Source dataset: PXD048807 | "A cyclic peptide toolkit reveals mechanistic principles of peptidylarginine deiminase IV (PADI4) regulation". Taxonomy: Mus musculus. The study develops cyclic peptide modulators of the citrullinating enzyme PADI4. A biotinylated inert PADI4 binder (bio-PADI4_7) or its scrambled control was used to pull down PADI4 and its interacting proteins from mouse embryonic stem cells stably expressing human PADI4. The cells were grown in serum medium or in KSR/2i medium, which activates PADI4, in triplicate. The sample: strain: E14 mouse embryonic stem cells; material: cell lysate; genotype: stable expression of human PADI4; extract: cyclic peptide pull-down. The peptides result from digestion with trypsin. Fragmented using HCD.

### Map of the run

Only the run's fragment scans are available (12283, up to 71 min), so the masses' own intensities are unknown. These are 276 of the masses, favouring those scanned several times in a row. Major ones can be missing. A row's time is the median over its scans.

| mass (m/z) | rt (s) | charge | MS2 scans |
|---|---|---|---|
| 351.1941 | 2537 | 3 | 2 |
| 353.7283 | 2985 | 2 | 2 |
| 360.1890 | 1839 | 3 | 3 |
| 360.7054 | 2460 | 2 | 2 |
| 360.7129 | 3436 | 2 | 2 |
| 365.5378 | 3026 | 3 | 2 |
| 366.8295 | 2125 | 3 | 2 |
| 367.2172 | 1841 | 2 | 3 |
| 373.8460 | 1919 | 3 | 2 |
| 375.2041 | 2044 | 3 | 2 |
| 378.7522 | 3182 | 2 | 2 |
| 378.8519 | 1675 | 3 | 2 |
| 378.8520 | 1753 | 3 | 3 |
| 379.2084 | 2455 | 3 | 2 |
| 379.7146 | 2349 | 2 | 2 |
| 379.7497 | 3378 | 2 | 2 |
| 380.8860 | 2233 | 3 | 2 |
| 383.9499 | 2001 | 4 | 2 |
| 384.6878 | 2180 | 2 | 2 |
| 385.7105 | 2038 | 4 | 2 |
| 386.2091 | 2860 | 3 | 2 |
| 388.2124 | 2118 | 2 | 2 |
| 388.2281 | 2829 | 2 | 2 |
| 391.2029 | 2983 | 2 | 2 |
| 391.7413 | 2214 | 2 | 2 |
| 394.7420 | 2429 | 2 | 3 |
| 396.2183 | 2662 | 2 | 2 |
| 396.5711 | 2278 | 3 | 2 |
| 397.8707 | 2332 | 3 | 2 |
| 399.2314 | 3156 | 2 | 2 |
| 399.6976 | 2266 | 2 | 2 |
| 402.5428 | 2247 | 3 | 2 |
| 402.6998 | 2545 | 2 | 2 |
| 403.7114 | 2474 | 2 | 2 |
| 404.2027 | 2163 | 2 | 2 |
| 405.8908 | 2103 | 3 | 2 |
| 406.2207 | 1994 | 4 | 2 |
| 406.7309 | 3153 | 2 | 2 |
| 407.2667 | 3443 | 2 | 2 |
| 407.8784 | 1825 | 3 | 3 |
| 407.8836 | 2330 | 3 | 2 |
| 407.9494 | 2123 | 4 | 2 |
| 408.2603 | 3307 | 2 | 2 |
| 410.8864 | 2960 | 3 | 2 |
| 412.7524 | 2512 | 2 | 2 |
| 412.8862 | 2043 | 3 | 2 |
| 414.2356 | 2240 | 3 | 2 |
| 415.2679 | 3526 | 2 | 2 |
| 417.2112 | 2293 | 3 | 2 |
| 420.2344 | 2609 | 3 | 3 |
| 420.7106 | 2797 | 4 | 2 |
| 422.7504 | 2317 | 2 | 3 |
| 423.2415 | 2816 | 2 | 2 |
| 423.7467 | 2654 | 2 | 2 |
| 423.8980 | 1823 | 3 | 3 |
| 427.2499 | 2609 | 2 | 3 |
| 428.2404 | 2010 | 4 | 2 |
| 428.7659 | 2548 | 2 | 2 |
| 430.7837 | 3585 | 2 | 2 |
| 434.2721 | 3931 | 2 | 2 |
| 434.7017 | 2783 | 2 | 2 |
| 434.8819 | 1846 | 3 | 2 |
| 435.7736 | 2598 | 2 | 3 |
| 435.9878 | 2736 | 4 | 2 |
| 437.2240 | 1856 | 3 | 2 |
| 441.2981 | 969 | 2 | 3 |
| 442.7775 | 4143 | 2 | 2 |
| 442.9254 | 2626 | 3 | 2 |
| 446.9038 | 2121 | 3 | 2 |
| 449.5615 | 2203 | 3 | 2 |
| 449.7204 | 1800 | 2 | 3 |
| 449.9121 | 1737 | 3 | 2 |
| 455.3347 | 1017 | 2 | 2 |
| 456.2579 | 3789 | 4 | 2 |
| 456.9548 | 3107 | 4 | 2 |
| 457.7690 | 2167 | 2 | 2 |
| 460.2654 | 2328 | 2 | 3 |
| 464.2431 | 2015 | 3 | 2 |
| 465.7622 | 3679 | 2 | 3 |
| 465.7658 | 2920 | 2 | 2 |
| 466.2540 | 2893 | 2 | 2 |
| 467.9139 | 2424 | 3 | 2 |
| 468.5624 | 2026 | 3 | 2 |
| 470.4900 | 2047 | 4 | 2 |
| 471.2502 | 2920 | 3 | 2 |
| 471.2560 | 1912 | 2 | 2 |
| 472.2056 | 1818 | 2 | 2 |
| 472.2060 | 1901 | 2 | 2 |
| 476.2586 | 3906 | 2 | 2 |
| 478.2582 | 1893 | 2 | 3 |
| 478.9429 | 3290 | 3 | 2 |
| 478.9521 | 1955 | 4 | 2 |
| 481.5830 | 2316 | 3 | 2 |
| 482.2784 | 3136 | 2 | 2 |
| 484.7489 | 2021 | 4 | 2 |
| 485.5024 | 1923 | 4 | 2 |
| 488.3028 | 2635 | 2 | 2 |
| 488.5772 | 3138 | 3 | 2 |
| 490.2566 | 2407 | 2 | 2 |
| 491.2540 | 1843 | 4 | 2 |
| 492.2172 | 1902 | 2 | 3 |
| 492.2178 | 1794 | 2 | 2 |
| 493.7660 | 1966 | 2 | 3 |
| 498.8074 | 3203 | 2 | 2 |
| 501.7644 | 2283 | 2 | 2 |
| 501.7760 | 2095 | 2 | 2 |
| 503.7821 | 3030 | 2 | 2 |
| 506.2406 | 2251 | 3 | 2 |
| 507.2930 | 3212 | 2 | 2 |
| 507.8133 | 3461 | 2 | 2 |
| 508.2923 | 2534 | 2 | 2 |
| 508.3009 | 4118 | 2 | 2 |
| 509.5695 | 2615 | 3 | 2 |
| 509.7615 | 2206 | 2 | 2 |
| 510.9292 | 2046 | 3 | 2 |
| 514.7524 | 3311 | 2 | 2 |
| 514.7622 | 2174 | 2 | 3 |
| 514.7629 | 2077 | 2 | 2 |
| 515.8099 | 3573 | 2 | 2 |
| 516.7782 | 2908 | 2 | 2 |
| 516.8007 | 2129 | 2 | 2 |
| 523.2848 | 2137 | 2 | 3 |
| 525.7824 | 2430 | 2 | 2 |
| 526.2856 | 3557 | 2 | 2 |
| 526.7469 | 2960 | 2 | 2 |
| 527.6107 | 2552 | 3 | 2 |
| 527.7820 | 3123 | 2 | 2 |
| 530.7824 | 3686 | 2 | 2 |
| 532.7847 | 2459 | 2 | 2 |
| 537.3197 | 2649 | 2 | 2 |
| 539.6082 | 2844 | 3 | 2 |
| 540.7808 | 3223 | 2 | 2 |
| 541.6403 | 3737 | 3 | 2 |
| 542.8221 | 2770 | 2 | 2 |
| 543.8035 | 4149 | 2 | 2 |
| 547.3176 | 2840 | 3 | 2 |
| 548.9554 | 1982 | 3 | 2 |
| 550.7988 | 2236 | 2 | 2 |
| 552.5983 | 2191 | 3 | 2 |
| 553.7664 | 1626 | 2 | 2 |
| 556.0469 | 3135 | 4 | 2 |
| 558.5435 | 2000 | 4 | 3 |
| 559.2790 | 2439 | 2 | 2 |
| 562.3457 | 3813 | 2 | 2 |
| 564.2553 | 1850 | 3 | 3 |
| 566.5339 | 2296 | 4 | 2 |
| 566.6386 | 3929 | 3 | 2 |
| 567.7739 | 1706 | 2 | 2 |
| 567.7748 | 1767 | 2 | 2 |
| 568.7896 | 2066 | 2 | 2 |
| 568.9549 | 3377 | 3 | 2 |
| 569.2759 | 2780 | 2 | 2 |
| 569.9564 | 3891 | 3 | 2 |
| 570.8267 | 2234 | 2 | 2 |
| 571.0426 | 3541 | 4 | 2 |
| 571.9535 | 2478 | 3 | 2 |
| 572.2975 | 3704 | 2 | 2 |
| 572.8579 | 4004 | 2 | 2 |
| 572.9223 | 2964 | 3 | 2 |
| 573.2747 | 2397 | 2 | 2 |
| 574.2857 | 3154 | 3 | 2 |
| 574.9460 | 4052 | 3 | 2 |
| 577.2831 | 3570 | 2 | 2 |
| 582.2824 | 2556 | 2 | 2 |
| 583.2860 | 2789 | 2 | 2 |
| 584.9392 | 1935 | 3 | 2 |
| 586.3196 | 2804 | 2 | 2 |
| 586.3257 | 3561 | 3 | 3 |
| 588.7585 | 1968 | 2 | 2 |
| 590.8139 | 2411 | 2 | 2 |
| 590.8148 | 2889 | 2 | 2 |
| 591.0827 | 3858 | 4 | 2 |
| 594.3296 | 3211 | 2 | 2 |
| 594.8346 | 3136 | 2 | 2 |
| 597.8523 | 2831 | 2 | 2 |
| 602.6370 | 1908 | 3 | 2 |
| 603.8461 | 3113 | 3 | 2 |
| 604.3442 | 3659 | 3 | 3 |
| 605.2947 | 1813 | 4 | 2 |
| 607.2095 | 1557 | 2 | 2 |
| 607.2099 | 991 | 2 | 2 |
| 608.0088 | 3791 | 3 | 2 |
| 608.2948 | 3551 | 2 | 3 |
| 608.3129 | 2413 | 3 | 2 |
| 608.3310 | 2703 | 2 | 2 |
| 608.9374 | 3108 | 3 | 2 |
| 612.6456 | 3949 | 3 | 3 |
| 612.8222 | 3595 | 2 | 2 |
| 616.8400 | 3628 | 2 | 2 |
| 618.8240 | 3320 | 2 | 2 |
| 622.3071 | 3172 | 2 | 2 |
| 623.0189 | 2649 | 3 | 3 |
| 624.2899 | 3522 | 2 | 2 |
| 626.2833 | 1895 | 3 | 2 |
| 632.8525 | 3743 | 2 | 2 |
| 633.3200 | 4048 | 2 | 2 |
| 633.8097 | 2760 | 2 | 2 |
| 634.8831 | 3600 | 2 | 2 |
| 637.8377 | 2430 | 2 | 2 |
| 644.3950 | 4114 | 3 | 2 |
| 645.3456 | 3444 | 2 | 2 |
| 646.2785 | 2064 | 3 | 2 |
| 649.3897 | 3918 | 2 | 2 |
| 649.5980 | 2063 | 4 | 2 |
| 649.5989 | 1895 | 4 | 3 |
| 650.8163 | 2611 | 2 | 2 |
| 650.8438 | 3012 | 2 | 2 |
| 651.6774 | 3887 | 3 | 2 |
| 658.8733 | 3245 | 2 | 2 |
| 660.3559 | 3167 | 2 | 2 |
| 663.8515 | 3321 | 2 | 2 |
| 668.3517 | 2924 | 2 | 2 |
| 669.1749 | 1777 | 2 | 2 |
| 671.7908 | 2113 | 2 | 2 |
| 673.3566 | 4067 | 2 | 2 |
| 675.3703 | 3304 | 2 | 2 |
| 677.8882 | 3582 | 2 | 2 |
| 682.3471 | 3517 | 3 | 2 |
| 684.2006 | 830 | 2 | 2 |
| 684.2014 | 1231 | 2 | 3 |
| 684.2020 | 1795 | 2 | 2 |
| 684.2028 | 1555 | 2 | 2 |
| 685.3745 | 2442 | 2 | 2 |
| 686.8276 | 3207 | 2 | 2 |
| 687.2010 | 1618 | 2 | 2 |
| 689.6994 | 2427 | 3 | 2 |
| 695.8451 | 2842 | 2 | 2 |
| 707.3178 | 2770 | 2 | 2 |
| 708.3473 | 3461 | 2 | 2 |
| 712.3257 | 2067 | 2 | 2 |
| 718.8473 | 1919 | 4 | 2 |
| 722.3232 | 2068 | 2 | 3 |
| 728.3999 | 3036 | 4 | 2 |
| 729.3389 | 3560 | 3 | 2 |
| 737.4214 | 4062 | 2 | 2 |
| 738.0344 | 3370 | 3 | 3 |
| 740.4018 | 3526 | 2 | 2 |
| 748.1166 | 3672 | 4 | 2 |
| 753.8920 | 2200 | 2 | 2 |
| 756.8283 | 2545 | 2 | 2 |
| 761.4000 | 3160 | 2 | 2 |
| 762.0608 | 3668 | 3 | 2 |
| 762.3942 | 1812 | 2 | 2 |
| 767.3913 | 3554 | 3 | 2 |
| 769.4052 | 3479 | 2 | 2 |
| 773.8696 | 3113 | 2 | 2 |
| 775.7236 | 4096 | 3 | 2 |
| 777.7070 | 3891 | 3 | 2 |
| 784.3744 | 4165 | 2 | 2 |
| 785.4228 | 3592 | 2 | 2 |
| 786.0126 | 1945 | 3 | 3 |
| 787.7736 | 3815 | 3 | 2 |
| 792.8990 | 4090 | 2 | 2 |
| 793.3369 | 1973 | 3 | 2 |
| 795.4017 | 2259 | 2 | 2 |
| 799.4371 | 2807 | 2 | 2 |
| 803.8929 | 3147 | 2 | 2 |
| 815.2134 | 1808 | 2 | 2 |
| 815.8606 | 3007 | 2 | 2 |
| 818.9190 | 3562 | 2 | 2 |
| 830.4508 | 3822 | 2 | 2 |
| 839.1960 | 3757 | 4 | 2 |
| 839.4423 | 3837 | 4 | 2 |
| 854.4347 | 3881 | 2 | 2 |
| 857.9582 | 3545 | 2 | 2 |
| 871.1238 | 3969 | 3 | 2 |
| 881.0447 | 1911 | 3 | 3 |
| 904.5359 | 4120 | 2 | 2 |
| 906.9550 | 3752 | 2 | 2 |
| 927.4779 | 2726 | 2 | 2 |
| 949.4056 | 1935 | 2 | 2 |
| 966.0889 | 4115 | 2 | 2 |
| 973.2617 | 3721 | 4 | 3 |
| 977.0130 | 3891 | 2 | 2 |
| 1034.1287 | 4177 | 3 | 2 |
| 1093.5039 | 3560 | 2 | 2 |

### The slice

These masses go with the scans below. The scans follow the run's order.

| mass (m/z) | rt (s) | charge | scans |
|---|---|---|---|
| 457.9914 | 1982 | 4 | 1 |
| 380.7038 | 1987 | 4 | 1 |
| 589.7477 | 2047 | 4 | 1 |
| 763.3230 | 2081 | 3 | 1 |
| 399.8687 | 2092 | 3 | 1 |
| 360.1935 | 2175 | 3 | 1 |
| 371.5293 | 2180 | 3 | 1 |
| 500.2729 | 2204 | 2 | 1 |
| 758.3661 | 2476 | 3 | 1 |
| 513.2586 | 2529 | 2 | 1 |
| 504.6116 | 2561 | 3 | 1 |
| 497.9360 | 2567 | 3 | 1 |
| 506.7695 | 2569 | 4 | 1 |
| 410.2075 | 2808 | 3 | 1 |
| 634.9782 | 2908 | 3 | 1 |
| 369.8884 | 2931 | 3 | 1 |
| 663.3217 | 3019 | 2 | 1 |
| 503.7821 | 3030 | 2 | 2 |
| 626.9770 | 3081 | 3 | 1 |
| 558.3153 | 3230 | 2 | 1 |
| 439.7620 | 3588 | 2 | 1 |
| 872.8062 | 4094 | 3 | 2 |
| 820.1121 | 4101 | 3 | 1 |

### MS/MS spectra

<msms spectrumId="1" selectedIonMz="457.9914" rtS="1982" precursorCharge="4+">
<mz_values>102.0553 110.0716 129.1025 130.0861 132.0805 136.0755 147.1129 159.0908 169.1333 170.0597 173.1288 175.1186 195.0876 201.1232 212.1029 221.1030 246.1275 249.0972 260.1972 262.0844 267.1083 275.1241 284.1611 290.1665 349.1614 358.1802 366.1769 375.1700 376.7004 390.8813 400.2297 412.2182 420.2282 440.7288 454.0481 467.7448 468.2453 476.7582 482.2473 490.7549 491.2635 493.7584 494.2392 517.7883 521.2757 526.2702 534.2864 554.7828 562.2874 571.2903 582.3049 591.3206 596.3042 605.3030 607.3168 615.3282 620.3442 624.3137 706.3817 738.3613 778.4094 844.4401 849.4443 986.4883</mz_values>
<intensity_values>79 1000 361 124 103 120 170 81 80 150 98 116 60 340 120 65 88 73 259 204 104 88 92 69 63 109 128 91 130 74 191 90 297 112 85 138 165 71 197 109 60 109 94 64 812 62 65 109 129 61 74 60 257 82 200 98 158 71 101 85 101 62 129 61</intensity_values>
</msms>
Candidate peptides:
1) VEHGALVHHAGTVTC(cam)LK (confident)
Fragment matches: 102.0553 E immonium, 110.0716 H immonium, 129.1025 y1-H2O, 130.0861 y1-NH3, 147.1129 y1, 195.0876 int. HG, 201.1232 a2, 212.1029 b4(2+), 249.0972 int. EH-H2O, 260.1972 y2, 262.0844 int. TC(cam), 267.1083 int. EH, 275.1241 int. HH, 366.1769 b3, 375.1700 int. TC(cam)L, 420.2282 y3, 490.7549 b9(2+), 493.7584 y9(2+), 494.2392 b5, 521.2757 y4, 526.2702 b10(2+), 534.2864 y15(3+), 554.7828 b11(2+), 562.2874 y10(2+), 596.3042 b12-H2O(2+), 605.3030 b12(2+), 607.3168 b6, 620.3442 y5, 706.3817 b7, 778.4094 y7, 849.4443 y8

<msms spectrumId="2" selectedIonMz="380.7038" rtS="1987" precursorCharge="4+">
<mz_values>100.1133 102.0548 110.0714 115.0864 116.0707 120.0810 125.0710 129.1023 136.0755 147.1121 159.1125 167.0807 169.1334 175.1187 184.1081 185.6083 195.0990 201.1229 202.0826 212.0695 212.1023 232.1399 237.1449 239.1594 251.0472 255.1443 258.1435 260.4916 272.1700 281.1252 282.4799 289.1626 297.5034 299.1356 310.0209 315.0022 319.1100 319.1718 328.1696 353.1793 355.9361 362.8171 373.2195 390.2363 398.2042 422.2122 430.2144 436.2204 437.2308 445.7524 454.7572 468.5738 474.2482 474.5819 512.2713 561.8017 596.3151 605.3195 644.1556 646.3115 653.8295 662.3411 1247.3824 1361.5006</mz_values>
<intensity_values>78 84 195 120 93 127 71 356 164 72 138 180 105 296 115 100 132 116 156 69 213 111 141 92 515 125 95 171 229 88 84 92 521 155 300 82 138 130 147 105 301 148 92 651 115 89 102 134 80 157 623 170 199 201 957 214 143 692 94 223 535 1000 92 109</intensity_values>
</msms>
Candidate peptides:
1) VPNSVDEHRLTPR (confident)
Fragment matches: 102.0548 E immonium, 110.0714 H immonium, 169.1334 a2, 175.1187 y1, 184.1081 int. PN-CO, 202.0826 int. NS, 212.1023 int. PN, 255.1443 y2-NH3, 260.4916 y6(3+), 272.1700 y2, 281.1252 int. PNS-H2O, 299.1356 int. PNS, 355.9361 y12(4+), 373.2195 y3, 390.2363 y6(2+), 398.2042 b4, 445.7524 y7-H2O(2+), 454.7572 y7(2+), 474.2482 y12(3+), 474.5819 y12(3+) iso1, 512.2713 y8(2+), 561.8017 y9(2+), 596.3151 y10-H2O(2+), 605.3195 y10(2+), 653.8295 y11-NH3(2+), 662.3411 y11(2+)

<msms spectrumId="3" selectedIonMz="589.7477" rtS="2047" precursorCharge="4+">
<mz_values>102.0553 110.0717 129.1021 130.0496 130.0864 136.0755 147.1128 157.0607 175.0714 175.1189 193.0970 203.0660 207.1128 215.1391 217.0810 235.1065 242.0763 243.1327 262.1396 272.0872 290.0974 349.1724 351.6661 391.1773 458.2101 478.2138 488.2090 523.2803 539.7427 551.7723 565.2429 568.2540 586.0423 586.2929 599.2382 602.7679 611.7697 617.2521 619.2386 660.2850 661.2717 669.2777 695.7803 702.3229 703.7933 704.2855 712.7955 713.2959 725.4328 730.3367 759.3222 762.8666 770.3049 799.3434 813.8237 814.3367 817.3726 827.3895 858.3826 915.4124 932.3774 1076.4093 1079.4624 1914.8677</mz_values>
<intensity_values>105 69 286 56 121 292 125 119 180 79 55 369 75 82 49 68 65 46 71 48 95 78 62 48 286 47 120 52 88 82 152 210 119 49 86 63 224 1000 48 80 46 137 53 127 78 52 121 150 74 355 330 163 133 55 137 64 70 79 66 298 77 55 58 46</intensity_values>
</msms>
Candidate peptides:
1) ERDSELSDSDSGYGVGHSESDK (confident)
Fragment matches: 102.0553 a1, 110.0717 H immonium, 129.1021 y1-H2O, 130.0864 y1-NH3, 136.0755 Y immonium, 147.1128 y1, 175.0714 int. DS-CO, 203.0660 int. DS, 215.1391 int. EL-CO, 217.0810 int. SE, 243.1327 int. EL, 262.1396 y2, 272.0872 int. SDS-H2O, 290.0974 int. SDS, 349.1724 y3, 458.2101 y9(2+), 478.2138 y4, 488.2090 b4, 539.7427 y10(2+), 565.2429 y5, 568.2540 y11(2+), 599.2382 b5-H2O, 602.7679 y12-H2O(2+), 611.7697 y12(2+), 617.2521 b5, 660.2850 y13-H2O(2+), 669.2777 y13(2+), 703.7933 y14-H2O(2+), 704.2855 y14-NH3(2+), 712.7955 y14(2+), 713.2959 b6-NH3, 730.3367 b6, 759.3222 y7, 770.3049 y15(2+), 799.3434 b15(2+), 813.8237 y16(2+), 817.3726 b7, 858.3826 y8, 915.4124 y9, 932.3774 b8

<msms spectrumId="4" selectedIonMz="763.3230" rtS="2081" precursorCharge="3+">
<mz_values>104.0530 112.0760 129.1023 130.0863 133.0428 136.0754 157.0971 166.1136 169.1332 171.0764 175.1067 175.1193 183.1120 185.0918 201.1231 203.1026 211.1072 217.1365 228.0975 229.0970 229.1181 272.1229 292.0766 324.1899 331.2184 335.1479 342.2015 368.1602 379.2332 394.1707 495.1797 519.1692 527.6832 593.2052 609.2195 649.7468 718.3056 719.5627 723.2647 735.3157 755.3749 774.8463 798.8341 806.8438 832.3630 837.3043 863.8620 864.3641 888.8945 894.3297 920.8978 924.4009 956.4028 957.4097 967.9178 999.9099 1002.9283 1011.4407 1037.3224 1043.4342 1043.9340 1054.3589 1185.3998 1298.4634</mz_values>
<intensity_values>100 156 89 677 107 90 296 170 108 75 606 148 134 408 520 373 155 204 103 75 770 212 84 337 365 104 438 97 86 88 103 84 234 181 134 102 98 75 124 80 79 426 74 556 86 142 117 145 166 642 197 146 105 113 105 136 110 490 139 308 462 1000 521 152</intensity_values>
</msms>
Candidate peptides:
1) TTSSANNPNLM(ox)YQDEC(cam)DRR (confident)
Fragment matches: 104.0530 M immonium, 133.0428 C(cam) immonium, 136.0754 Y immonium, 166.1136 y2(2+), 175.1067 a2, 175.1193 y1, 185.0918 b2-H2O, 203.1026 b2, 272.1229 b3-H2O, 331.2184 y2, 368.1602 y5(2+), 718.3056 y5-NH3, 735.3157 y5, 774.8463 y12-CH4SO(2+), 806.8438 y12(2+), 863.8620 y13(2+), 864.3641 y13(2+) iso1, 920.8978 y14(2+), 924.4009 y15-CH4SO(2+), 956.4028 y15(2+), 967.9178 y16-CH4SO(2+), 999.9099 y16(2+), 1011.4407 y17-CH4SO(2+), 1043.4342 y17(2+), 1043.9340 y17(2+) iso1

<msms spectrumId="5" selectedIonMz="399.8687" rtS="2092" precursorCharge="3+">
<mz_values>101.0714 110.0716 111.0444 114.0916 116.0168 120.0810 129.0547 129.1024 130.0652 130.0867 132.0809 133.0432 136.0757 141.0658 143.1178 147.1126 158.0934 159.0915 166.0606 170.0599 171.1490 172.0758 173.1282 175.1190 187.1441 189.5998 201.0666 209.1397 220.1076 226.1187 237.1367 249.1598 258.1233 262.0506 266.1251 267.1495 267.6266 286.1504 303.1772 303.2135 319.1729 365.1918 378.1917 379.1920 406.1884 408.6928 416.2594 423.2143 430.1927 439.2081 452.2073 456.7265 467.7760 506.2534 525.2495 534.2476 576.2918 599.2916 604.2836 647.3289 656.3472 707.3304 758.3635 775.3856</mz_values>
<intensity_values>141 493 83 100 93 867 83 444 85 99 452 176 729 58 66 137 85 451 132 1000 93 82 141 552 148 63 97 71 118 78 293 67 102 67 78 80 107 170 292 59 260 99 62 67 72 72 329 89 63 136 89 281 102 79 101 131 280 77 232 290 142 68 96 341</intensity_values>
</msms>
Candidate peptides:
1) WVHQAC(cam)LQR (confident)
Fragment matches: 101.0714 Q immonium, 110.0716 H immonium, 133.0432 C(cam) immonium, 158.0934 y1-NH3, 159.0915 W immonium, 175.1190 y1, 267.6266 b4-NH3(2+), 303.1772 y2, 365.1918 int. VHQ, 416.2594 y3, 423.2143 b3, 439.2081 b7-H2O(2+), 456.7265 y7(2+), 534.2476 b4-NH3, 576.2918 y4, 647.3289 y5, 758.3635 y6-NH3, 775.3856 y6

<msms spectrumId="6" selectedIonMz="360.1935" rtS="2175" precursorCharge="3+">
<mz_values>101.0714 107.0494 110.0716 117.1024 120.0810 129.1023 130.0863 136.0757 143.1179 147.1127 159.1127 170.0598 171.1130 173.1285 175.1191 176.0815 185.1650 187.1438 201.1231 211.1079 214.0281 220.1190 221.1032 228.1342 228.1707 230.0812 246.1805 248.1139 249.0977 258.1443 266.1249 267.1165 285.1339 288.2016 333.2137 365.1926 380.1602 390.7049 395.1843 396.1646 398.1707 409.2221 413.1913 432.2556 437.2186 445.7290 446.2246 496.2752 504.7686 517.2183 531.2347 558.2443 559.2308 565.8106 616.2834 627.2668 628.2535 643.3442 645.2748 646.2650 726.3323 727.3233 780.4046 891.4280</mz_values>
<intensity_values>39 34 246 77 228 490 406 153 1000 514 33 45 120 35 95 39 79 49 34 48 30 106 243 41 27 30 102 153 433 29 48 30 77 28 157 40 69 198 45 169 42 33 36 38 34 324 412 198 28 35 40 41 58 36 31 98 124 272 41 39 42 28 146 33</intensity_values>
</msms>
Candidate peptides:
1) AVQHFYSVK (confident)
Fragment matches: 101.0714 Q immonium, 110.0716 H immonium, 120.0810 F immonium, 129.1023 y1-H2O, 130.0863 y1-NH3, 136.0757 Y immonium, 143.1179 a2, 147.1127 y1, 171.1130 b2, 228.1342 int. VQ, 228.1707 y2-H2O, 246.1805 y2, 266.1249 int. QH, 285.1339 int. HF, 333.2137 y3, 365.1926 int. VQH, 380.1602 int. FYS-H2O, 390.7049 y6(2+), 398.1707 int. FYS, 413.1913 int. QHF, 445.7290 y7-H2O(2+), 446.2246 y7-NH3(2+), 496.2752 y4, 643.3442 y5, 780.4046 y6, 891.4280 y7-NH3

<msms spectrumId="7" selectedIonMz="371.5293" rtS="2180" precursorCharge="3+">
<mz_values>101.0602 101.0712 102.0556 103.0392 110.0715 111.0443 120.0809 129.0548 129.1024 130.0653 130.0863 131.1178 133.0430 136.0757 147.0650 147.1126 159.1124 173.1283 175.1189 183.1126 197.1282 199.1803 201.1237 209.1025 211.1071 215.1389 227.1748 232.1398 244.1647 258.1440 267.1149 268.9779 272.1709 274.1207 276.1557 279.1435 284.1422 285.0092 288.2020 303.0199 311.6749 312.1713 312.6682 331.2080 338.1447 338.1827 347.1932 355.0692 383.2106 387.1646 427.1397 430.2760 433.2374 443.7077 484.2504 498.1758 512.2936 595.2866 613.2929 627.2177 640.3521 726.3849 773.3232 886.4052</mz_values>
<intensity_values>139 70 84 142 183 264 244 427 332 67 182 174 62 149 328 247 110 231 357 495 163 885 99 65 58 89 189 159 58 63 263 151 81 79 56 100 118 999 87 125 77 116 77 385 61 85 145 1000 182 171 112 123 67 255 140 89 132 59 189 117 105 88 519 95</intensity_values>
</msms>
Candidate peptides:
1) LLLC(cam)EHAEK (confident)
Fragment matches: 102.0556 E immonium, 110.0715 H immonium, 129.1024 y1-H2O, 130.0863 y1-NH3, 133.0430 C(cam) immonium, 147.1126 y1, 199.1803 a2, 227.1748 b2, 258.1440 y2-H2O, 276.1557 y2, 338.1447 int. EHA, 347.1932 y3, 387.1646 y6(2+), 427.1397 int. C(cam)EH, 443.7077 y7(2+), 484.2504 y4, 498.1758 int. C(cam)EHA, 595.2866 y5-H2O, 613.2929 y5, 773.3232 y6, 886.4052 y7

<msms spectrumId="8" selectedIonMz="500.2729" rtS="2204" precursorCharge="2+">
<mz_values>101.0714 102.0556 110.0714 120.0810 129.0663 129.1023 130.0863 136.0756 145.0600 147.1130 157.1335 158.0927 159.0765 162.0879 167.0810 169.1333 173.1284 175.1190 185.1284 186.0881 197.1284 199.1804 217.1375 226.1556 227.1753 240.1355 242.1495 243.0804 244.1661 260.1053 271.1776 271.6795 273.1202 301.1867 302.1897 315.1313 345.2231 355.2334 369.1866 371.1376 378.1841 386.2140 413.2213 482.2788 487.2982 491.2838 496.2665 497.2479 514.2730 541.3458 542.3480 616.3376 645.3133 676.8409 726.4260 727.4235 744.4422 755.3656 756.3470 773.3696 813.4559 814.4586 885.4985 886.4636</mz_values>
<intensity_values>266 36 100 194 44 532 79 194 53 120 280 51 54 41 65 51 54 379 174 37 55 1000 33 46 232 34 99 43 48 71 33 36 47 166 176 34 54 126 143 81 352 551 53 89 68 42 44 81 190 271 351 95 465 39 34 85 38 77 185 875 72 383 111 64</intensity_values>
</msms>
Candidate peptides:
1) LIQMQPNR (confident)
Fragment matches: 101.0714 Q immonium, 158.0927 y1-NH3, 175.1190 y1, 199.1804 a2, 227.1753 b2, 242.1495 int. IQ, 260.1053 int. QM, 355.2334 b3, 369.1866 y3-NH3, 386.2140 y3, 497.2479 y4-NH3, 514.2730 y4, 645.3133 y5, 756.3470 y6-NH3, 773.3696 y6, 886.4636 y7
Likely co-fragmented peptide: LASGQPVGLR (2+, m/z 499.29): 185.1284 b2, 345.2231 y3, 541.3458 y5, 726.4260 y7, 813.4559 y8

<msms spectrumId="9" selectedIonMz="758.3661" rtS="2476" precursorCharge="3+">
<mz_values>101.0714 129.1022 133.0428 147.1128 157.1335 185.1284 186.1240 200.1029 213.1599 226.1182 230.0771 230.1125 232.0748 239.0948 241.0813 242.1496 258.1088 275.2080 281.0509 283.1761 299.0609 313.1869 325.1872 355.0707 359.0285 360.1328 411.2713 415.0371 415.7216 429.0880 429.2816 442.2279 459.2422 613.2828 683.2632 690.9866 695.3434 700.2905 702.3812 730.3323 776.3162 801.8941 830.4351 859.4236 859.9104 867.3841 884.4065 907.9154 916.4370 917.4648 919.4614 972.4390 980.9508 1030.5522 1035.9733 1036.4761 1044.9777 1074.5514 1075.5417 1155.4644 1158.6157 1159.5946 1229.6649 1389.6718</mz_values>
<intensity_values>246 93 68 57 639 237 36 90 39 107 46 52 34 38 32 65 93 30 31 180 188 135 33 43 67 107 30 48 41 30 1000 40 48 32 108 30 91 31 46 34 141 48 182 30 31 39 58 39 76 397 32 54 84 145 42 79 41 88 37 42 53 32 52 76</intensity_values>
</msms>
Candidate peptides:
1) ALQENDNVC(cam)AQLSAGGTDPGKK (confident)
Fragment matches: 101.0714 Q immonium, 129.1022 y1-H2O, 133.0428 C(cam) immonium, 147.1128 y1, 157.1335 a2, 185.1284 b2, 186.1240 int. GK, 200.1029 int. AQ, 230.0771 int. ND, 230.1125 int. QE-CO, 232.0748 int. C(cam)A, 242.1496 int. LQ, 258.1088 int. QE, 275.2080 y2, 283.1761 int. PGK, 313.1869 b3, 360.1328 int. C(cam)AQ, 411.2713 y4-H2O, 415.7216 y9(2+), 429.2816 y4, 442.2279 b4, 459.2422 y10(2+), 695.3434 y14(2+), 702.3812 y7, 801.8941 y16(2+), 830.4351 y9, 859.4236 y17(2+), 867.3841 b8-NH3, 884.4065 b8, 907.9154 y18-NH3(2+), 916.4370 y18(2+), 917.4648 y10, 972.4390 y19-NH3(2+), 980.9508 y19(2+), 1030.5522 y11, 1035.9733 y20-H2O(2+), 1036.4761 y20-NH3(2+), 1044.9777 y20(2+), 1158.6157 y12, 1229.6649 y13, 1389.6718 y14

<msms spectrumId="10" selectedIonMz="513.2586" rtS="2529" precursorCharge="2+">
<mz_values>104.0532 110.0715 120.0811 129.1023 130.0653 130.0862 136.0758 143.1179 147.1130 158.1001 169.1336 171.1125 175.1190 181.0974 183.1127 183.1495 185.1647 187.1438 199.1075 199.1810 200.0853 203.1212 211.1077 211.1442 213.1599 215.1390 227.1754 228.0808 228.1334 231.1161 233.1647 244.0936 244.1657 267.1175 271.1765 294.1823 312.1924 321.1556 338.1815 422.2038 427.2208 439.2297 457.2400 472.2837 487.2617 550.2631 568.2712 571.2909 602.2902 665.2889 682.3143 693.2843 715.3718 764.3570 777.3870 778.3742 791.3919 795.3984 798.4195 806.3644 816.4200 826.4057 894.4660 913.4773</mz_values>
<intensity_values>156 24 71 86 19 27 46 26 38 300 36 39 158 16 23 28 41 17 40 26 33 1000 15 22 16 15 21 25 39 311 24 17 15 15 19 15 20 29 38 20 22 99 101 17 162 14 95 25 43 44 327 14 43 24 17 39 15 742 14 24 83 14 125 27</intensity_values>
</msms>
Candidate peptides:
1) MVLNETYR (confident)
Fragment matches: 104.0532 M immonium, 136.0758 Y immonium, 175.1190 y1, 185.1647 int. VL-CO, 203.1212 a2, 213.1599 int. VL, 228.1334 int. LN, 231.1161 b2, 244.0936 int. NE, 321.1556 y2-NH3, 338.1815 y2, 422.2038 y3-NH3, 439.2297 y3, 550.2631 y4-H2O, 568.2712 y4, 665.2889 y5-NH3, 682.3143 y5, 777.3870 y6-H2O, 778.3742 y6-NH3, 795.3984 y6, 894.4660 y7
Likely co-fragmented peptide: LPTIDPNTR (2+, m/z 513.78): 211.1442 b2, 312.1924 b3, 487.2617 y4, 602.2902 y5, 715.3718 y6, 816.4200 y7, 913.4773 y8

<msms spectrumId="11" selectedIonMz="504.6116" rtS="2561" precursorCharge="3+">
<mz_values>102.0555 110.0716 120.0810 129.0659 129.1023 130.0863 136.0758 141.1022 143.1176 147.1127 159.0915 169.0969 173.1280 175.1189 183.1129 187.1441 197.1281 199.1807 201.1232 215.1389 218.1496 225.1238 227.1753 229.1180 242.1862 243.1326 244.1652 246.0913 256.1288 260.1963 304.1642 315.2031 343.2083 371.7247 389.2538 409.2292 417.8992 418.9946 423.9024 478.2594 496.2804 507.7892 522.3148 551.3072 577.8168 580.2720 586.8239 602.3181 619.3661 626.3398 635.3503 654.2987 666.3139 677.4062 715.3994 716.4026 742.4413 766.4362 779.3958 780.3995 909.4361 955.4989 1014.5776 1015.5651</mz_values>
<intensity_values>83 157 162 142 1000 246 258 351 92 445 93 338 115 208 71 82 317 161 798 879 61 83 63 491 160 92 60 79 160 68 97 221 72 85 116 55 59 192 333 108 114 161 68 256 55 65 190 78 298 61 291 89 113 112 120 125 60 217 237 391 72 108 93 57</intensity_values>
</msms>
Candidate peptides:
1) EIPASPTRFPTPAK (confident)
Fragment matches: 102.0555 a1, 120.0810 F immonium, 129.1023 y1-H2O, 130.0863 y1-NH3, 147.1127 y1, 201.1232 y2-NH3, 215.1389 a2, 218.1496 y2, 225.1238 b2-H2O, 243.1326 b2, 256.1288 int. PAS, 315.2031 y3, 423.9024 y12(3+), 496.2804 y5-NH3, 507.7892 y9(2+), 551.3072 y10(2+), 577.8168 y11-H2O(2+), 586.8239 y11(2+), 626.3398 y12-H2O(2+), 635.3503 y12(2+), 1014.5776 y9

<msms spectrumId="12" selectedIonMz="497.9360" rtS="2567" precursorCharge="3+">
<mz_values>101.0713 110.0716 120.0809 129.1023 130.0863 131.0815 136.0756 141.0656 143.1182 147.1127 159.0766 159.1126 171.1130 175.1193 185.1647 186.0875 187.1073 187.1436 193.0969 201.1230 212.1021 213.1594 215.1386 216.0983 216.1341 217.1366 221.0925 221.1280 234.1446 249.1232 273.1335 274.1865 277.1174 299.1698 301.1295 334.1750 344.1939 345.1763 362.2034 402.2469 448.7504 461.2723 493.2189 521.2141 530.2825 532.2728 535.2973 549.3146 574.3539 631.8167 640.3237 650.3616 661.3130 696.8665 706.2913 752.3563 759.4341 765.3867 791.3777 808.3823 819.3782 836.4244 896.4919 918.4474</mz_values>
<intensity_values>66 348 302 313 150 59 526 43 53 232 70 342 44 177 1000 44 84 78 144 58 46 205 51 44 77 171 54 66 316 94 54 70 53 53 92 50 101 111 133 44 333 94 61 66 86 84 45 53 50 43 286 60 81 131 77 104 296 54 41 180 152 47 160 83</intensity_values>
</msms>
Candidate peptides:
1) VLGYYHGQIVQSK (confident)
Fragment matches: 101.0713 Q immonium, 110.0716 H immonium, 129.1023 y1-H2O, 130.0863 y1-NH3, 136.0756 Y immonium, 143.1182 int. LG-CO, 147.1127 y1, 171.1130 int. LG, 185.1647 a2, 186.0875 int. GQ, 193.0969 int. GY-CO, 213.1594 b2, 216.0983 int. QS, 216.1341 y2-H2O, 221.0925 int. GY, 234.1446 y2, 273.1335 int. YH-CO, 299.1698 int. GQI, 301.1295 int. YH, 334.1750 int. LGY, 344.1939 y3-H2O, 345.1763 y3-NH3, 362.2034 y3, 448.7504 y8(2+), 461.2723 y4, 521.2141 int. GYYH, 530.2825 y9(2+), 574.3539 y5, 631.8167 y11-NH3(2+), 640.3237 y11(2+), 696.8665 y12(2+), 759.4341 y7, 896.4919 y8, 918.4474 b8

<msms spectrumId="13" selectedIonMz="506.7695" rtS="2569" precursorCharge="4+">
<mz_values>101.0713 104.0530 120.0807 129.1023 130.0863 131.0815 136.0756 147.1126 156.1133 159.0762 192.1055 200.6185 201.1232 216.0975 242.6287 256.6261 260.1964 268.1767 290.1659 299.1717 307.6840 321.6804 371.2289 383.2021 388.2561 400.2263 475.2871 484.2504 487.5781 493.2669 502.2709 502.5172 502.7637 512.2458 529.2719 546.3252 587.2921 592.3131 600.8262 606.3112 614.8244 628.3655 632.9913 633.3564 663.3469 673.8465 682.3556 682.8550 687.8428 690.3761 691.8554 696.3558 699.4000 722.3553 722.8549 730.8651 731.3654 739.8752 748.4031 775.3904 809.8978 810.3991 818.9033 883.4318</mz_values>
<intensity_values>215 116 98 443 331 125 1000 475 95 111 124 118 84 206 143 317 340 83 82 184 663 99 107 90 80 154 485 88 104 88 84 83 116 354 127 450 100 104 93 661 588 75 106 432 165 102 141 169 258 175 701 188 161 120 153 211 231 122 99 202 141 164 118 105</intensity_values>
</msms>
Candidate peptides:
1) KRDELGFRPEYSASQLK (confident)
Fragment matches: 101.0713 Q immonium, 120.0807 F immonium, 129.1023 y1-H2O, 130.0863 y1-NH3, 131.0815 int. SA-CO, 136.0756 Y immonium, 147.1126 y1, 159.0762 int. SA, 192.1055 b3-NH3(2+), 200.6185 b3(2+), 216.0975 int. SQ, 256.6261 b4-NH3(2+), 260.1964 y2, 268.1767 b2-NH3, 321.6804 b5(2+), 371.2289 y3-NH3, 383.2021 b3-NH3, 388.2561 y3, 400.2263 b3, 475.2871 y4, 493.2669 b8-NH3(2+), 502.2709 prec-H2O(4+), 502.5172 prec-NH3(4+), 502.7637 prec-NH3(4+) iso1, 512.2458 b4-NH3, 529.2719 b4, 546.3252 y5, 606.3112 b10-NH3(2+), 614.8244 b10(2+), 633.3564 y6, 663.3469 y11(2+), 682.3556 b6-NH3, 682.8550 y12-H2O(2+), 687.8428 b11-NH3(2+), 691.8554 y12(2+), 696.3558 b11(2+), 730.8651 b12-H2O(2+), 731.3654 b12-NH3(2+), 739.8752 b12(2+), 748.4031 y13(2+), 775.3904 b13(2+), 809.8978 b14-H2O(2+), 810.3991 b14-NH3(2+), 818.9033 b14(2+)

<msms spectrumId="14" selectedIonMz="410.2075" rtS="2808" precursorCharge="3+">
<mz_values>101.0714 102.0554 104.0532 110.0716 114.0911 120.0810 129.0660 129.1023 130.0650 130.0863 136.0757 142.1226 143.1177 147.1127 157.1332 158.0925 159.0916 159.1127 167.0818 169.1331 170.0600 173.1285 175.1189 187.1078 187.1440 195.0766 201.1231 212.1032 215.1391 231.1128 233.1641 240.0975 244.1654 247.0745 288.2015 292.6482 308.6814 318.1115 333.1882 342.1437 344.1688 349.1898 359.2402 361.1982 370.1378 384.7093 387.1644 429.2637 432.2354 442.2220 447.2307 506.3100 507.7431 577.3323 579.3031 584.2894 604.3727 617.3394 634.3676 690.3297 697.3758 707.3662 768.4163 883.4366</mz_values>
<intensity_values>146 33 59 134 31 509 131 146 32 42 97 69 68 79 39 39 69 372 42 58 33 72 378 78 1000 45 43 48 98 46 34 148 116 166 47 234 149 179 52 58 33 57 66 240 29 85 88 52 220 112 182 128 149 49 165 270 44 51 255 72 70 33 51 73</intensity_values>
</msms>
Candidate peptides:
1) TIMDALHNASR (confident)
Fragment matches: 104.0532 M immonium, 110.0716 H immonium, 158.0925 y1-NH3, 175.1189 y1, 187.1440 a2, 215.1391 b2, 292.6482 y5(2+), 318.1115 int. MDA, 333.1882 y3, 349.1898 y6(2+), 384.7093 y7(2+), 442.2220 y8(2+), 447.2307 y4, 507.7431 y9(2+), 584.2894 y5, 697.3758 y6, 768.4163 y7, 883.4366 y8

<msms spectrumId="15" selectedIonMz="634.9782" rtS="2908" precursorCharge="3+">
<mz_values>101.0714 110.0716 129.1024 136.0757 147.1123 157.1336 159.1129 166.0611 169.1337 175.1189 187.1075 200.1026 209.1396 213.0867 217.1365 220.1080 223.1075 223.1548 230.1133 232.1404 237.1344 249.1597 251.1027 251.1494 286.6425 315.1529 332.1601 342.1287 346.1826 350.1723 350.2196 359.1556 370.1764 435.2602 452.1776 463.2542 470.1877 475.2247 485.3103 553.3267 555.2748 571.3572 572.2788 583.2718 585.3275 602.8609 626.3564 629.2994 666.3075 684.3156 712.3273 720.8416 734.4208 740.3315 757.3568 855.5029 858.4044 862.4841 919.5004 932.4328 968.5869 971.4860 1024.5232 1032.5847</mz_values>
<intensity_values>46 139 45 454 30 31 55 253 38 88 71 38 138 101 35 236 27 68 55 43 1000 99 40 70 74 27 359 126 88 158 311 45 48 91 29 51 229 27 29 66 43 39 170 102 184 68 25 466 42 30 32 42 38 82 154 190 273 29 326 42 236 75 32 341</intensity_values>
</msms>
Candidate peptides:
1) VSYIPDEQITQGPENGR (confident)
Fragment matches: 101.0714 Q immonium, 136.0757 Y immonium, 159.1129 a2, 175.1189 y1, 187.1075 b2, 232.1404 y2, 286.6425 y5(2+), 315.1529 y6(2+), 332.1601 b3-H2O, 342.1287 int. PDE, 346.1826 y3, 350.1723 b3, 370.1764 y7-H2O(2+), 435.2602 a4, 463.2542 b4, 470.1877 int. PDEQ, 475.2247 y4, 572.2788 y5, 583.2718 int. PDEQI, 629.2994 y6, 684.3156 int. PDEQIT, 712.3273 y13-NH3(2+), 720.8416 y13(2+), 740.3315 y7-NH3, 757.3568 y7, 858.4044 y8, 932.4328 b8, 971.4860 y9
Likely co-fragmented peptide: VHIGQVIM(ox)SIR (2+, m/z 634.86): 237.1344 b2, 350.2196 b3, 734.4208 y6, 862.4841 y7, 919.5004 y8, 1032.5847 y9

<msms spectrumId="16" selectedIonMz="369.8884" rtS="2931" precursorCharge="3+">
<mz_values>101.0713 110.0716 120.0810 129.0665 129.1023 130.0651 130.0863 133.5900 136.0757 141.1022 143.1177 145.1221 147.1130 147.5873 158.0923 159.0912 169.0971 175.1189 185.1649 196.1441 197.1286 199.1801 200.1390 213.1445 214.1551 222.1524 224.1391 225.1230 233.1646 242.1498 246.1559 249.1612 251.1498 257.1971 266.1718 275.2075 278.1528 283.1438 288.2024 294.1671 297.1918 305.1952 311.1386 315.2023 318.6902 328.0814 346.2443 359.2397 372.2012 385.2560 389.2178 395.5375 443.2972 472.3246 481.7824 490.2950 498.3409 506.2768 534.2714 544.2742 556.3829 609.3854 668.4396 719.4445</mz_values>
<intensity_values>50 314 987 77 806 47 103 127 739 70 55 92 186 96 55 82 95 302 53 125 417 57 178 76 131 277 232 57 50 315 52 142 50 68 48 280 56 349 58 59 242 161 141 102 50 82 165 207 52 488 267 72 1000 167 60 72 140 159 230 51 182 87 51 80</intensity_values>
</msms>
Candidate peptides:
1) QLFYLPAKK (confident)
Fragment matches: 101.0713 a1, 120.0810 F immonium, 129.1023 y1-H2O, 130.0863 y1-NH3, 136.0757 Y immonium, 141.1022 int. PA-CO, 147.1130 y1, 169.0971 int. PA, 200.1390 int. AK, 214.1551 a2, 222.1524 y4(2+), 224.1391 b2-H2O, 225.1230 b2-NH3, 242.1498 b2, 257.1971 y2-H2O, 275.2075 y2, 283.1438 int. FY-CO, 297.1918 int. PAK, 311.1386 int. FY, 346.2443 y3, 389.2178 b3, 443.2972 y4, 534.2714 b4-H2O, 556.3829 y5, 719.4445 y6

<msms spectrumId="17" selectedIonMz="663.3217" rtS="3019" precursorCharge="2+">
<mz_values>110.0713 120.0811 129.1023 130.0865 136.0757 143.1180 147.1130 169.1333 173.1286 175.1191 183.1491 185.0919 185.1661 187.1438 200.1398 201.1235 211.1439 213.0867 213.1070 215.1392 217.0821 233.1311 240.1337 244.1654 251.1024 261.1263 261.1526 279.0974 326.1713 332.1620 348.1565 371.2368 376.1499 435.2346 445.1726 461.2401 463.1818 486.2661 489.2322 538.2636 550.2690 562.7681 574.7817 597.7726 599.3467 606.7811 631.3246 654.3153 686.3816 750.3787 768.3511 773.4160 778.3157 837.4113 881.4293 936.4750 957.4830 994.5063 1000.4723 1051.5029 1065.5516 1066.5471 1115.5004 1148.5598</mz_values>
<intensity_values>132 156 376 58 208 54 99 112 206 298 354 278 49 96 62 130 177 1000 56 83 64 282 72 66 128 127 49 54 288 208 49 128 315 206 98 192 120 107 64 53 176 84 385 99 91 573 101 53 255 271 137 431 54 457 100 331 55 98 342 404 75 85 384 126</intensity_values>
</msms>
Candidate peptides:
1) LPDYSSIDIM(ox)R (confident)
Fragment matches: 136.0757 Y immonium, 175.1191 y1, 183.1491 a2, 211.1439 b2, 326.1713 b3, 371.2368 y3-CH4SO, 376.1499 int. PDY, 435.2346 y3, 461.2401 a4, 463.1818 int. PDYS, 486.2661 y4-CH4SO, 489.2322 b4, 550.2690 y4, 574.7817 y10-CH4SO(2+), 597.7726 y10-H2O(2+), 599.3467 y5-CH4SO, 606.7811 y10(2+), 631.3246 prec-CH4SO(2+), 654.3153 prec-H2O(2+), 686.3816 y6-CH4SO, 750.3787 y6, 773.4160 y7-CH4SO, 837.4113 y7, 936.4750 y8-CH4SO, 1000.4723 y8, 1051.5029 y9-CH4SO, 1115.5004 y9, 1148.5598 y10-CH4SO

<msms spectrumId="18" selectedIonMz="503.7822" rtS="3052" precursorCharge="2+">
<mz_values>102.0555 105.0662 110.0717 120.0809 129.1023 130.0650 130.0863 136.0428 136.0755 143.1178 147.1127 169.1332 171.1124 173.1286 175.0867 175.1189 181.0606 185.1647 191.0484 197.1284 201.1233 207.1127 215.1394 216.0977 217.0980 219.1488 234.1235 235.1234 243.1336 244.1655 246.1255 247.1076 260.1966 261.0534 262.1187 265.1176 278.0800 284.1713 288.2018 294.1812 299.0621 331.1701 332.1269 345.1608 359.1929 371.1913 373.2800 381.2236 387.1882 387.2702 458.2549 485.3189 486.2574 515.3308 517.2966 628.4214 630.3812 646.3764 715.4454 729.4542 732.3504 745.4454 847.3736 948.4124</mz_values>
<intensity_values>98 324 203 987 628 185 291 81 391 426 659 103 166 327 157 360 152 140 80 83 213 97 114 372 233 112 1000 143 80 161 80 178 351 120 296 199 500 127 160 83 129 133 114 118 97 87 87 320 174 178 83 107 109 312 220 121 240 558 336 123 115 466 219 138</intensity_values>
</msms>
Candidate peptides:
1) NFVGTDIIK (confident)
Fragment matches: 120.0809 F immonium, 129.1023 y1-H2O, 130.0863 y1-NH3, 147.1127 y1, 234.1235 a2, 260.1966 y2, 262.1187 b2, 373.2800 y3, 387.1882 int. GTDI, 646.3764 y6, 745.4454 y7

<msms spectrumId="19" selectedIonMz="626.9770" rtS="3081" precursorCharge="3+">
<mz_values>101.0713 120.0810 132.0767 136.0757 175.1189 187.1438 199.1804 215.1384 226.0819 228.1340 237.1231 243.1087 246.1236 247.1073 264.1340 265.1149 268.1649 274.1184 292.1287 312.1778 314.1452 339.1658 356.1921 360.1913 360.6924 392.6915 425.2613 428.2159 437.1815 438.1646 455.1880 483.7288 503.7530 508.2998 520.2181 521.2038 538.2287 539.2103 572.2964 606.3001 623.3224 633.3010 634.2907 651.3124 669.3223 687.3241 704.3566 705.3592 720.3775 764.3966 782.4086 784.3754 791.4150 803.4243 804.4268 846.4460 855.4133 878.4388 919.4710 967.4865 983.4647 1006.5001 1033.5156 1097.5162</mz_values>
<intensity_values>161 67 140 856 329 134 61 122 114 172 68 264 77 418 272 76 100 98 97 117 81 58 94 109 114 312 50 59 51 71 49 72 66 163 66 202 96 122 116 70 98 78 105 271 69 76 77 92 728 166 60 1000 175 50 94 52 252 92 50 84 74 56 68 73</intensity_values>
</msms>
Candidate peptides:
1) QYYTLLNQAPDM(ox)LHR (confident)
Fragment matches: 101.0713 a1, 136.0757 Y immonium, 175.1189 y1, 187.1438 int. TL-CO, 215.1384 int. TL, 228.1340 int. LN, 243.1087 int. NQ, 264.1340 a2, 274.1184 b2-H2O, 292.1287 b2, 312.1778 y2, 314.1452 int. NQA, 356.1921 int. LNQ, 360.6924 y6-CH4SO(2+), 392.6915 y6(2+), 425.2613 y3, 437.1815 b3-H2O, 438.1646 b3-NH3, 455.1880 b3, 483.7288 y8-NH3(2+), 508.2998 y4-CH4SO, 538.2287 b4-H2O, 539.2103 b4-NH3, 572.2964 y4, 623.3224 y5-CH4SO, 651.3124 b5-H2O, 669.3223 b5, 687.3241 y5, 704.3566 y12-NH3(2+), 720.3775 y6-CH4SO, 764.3966 b6-H2O, 782.4086 b6, 784.3754 y6, 791.4150 y7-CH4SO, 855.4133 y7, 878.4388 b7-H2O, 919.4710 y8-CH4SO, 983.4647 y8, 1006.5001 b8-H2O, 1033.5156 y9-CH4SO, 1097.5162 y9

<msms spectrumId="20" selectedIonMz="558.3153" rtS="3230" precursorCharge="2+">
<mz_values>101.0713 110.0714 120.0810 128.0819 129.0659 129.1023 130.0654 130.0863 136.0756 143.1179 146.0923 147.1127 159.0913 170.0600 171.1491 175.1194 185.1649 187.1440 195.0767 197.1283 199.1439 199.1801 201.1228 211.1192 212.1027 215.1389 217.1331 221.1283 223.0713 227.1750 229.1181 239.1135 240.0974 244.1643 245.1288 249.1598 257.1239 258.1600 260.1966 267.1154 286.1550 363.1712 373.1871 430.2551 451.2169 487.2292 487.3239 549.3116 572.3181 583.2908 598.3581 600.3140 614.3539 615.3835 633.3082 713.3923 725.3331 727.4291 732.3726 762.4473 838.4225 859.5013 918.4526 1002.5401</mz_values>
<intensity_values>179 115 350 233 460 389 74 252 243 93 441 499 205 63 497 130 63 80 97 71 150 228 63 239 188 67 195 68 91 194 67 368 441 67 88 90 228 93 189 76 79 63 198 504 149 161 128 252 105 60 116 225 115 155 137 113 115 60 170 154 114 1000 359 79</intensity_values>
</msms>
Candidate peptides:
1) QQPFQNLLK (confident)
Fragment matches: 101.0713 a1, 120.0810 F immonium, 129.1023 y1-H2O, 130.0863 y1-NH3, 147.1127 y1, 199.1801 int. LL-CO, 217.1331 int. PF-CO, 227.1750 int. LL, 239.1135 b2-H2O, 240.0974 b2-NH3, 244.1643 y4(2+), 245.1288 int. PF, 257.1239 b2, 260.1966 y2, 373.1871 int. QPF, 430.2551 y7(2+), 487.2292 int. PFQN, 487.3239 y4, 549.3116 prec-H2O(2+), 598.3581 y5-NH3, 600.3140 int. PFQNL, 615.3835 y5, 713.3923 int. PFQNLL, 725.3331 b6-H2O, 762.4473 y6, 838.4225 b7-H2O, 859.5013 y7

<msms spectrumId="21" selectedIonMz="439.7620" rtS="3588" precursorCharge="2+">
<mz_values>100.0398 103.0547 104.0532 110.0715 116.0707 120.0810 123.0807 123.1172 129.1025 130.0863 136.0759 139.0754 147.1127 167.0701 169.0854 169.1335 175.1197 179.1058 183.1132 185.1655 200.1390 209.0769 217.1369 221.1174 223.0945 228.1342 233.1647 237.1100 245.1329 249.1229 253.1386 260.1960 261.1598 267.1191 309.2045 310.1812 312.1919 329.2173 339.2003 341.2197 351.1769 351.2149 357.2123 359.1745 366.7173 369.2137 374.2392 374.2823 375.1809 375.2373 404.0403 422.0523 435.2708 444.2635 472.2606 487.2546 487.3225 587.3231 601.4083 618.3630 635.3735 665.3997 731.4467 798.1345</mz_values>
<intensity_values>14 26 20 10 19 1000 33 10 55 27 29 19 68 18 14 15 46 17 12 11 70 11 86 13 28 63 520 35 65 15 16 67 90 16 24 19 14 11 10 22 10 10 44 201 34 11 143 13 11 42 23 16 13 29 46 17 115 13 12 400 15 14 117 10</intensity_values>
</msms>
Candidate peptides:
1) FLMINLK (confident)
Fragment matches: 104.0532 M immonium, 120.0810 F immonium, 129.1025 y1-H2O, 130.0863 y1-NH3, 147.1127 y1, 200.1390 int. IN-CO, 217.1369 int. LM-CO, 228.1342 int. IN, 233.1647 a2, 245.1329 int. LM, 260.1960 y2, 261.1598 b2, 341.2197 int. INL, 357.2123 y3-NH3, 359.1745 int. MIN, 374.2392 y3, 472.2606 int. LMIN, 487.3225 y4, 618.3630 y5, 731.4467 y6

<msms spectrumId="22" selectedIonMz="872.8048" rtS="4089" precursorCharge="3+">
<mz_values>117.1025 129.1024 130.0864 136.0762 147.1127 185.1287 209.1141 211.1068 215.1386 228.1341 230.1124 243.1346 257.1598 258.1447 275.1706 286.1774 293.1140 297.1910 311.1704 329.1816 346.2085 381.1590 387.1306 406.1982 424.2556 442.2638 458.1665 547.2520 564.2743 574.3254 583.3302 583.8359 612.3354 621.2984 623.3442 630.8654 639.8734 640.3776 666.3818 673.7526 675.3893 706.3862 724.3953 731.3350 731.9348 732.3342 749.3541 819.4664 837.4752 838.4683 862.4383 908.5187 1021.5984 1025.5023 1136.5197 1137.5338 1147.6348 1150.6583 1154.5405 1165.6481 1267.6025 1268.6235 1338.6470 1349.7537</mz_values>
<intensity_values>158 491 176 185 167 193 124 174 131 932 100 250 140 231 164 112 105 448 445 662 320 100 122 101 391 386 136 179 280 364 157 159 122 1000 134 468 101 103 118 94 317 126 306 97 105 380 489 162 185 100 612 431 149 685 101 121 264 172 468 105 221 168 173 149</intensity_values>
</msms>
Candidate peptides:
1) VQTLPAKPSAATLALEYLQGW(diox)AQK (probable)
Fragment matches: 129.1024 y1-H2O, 130.0864 y1-NH3, 136.0762 Y immonium, 147.1127 y1, 185.1287 int. LA, 211.1068 b2-NH3, 215.1386 int. TL, 228.1341 b2, 230.1124 int. QT, 243.1346 int. LE, 257.1598 y2-H2O, 258.1447 y2-NH3, 275.1706 y2, 286.1774 int. ATL, 293.1140 int. EY, 297.1910 int. PAK, 311.1704 b3-H2O, 329.1816 b3, 346.2085 y3, 406.1982 int. LEY, 424.2556 b4-H2O, 442.2638 b4, 547.2520 y4-NH3, 564.2743 y4, 574.3254 b12-H2O(2+), 583.3302 b12(2+), 583.8359 b12(2+) iso1, 621.2984 y5, 630.8654 b13-H2O(2+), 639.8734 b13(2+), 640.3776 b13(2+) iso1, 666.3818 b14-H2O(2+), 675.3893 b14(2+), 731.9348 b15(2+), 732.3342 y6-NH3, 749.3541 y6, 862.4383 y7, 1025.5023 y8, 1136.5197 y9-H2O, 1137.5338 y9-NH3, 1147.6348 b12-H2O, 1154.5405 y9, 1165.6481 b12, 1338.6470 y11, 1349.7537 b14

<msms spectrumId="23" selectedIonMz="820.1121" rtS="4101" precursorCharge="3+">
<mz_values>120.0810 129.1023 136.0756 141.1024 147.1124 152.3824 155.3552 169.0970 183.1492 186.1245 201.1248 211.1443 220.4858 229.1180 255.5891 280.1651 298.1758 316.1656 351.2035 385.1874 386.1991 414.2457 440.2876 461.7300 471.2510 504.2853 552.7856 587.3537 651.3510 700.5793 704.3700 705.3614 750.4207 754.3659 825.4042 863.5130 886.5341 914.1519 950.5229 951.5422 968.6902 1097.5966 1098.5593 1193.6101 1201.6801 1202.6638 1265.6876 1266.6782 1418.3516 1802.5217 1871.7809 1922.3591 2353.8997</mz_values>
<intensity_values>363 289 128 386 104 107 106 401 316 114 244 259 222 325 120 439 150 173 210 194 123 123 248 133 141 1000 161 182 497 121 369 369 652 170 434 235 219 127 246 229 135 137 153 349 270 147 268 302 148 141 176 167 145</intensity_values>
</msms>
Candidate peptides:
1) VGKGEPDAAPLSAPAFSLVFPM(ox)LK (probable)
Fragment matches: 120.0810 F immonium, 129.1023 a2, 147.1124 y1, 280.1651 int. PLS-H2O, 298.1758 int. PLS, 316.1656 int. PAF, 461.7300 b10(2+), 471.2510 b5, 504.2853 y4, 552.7856 b12-H2O(2+), 587.3537 y5-CH4SO, 651.3510 y5, 750.4207 y6, 754.3659 b8, 825.4042 b9, 863.5130 y7, 886.5341 y8-CH4SO, 950.5229 y8, 1097.5966 y9, 1193.6101 b13, 1265.6876 y11

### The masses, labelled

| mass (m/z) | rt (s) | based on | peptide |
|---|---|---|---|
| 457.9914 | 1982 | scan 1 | VEHGALVHHAGTVTC(cam)LK |
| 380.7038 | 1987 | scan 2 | VPNSVDEHRLTPR |
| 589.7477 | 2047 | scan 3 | ERDSELSDSDSGYGVGHSESDK |
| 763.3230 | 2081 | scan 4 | TTSSANNPNLM(ox)YQDEC(cam)DRR |
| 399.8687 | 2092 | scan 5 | WVHQAC(cam)LQR |
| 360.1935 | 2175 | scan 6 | AVQHFYSVK |
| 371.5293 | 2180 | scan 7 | LLLC(cam)EHAEK |
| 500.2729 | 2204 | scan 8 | LIQMQPNR |
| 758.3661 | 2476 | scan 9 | ALQENDNVC(cam)AQLSAGGTDPGKK |
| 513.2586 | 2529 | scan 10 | MVLNETYR |
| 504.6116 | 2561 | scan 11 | EIPASPTRFPTPAK |
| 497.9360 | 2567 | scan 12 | VLGYYHGQIVQSK |
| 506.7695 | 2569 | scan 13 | KRDELGFRPEYSASQLK |
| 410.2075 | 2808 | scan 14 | TIMDALHNASR |
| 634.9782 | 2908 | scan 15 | VSYIPDEQITQGPENGR |
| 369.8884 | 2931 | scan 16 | QLFYLPAKK |
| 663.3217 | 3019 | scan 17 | LPDYSSIDIM(ox)R |
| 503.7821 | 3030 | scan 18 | NFVGTDIIK |
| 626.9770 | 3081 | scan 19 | QYYTLLNQAPDM(ox)LHR |
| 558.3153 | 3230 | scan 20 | QQPFQNLLK |
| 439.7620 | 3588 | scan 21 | FLMINLK |
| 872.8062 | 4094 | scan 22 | VQTLPAKPSAATLALEYLQGW(diox)AQK |
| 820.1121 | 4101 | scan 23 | VGKGEPDAAPLSAPAFSLVFPM(ox)LK |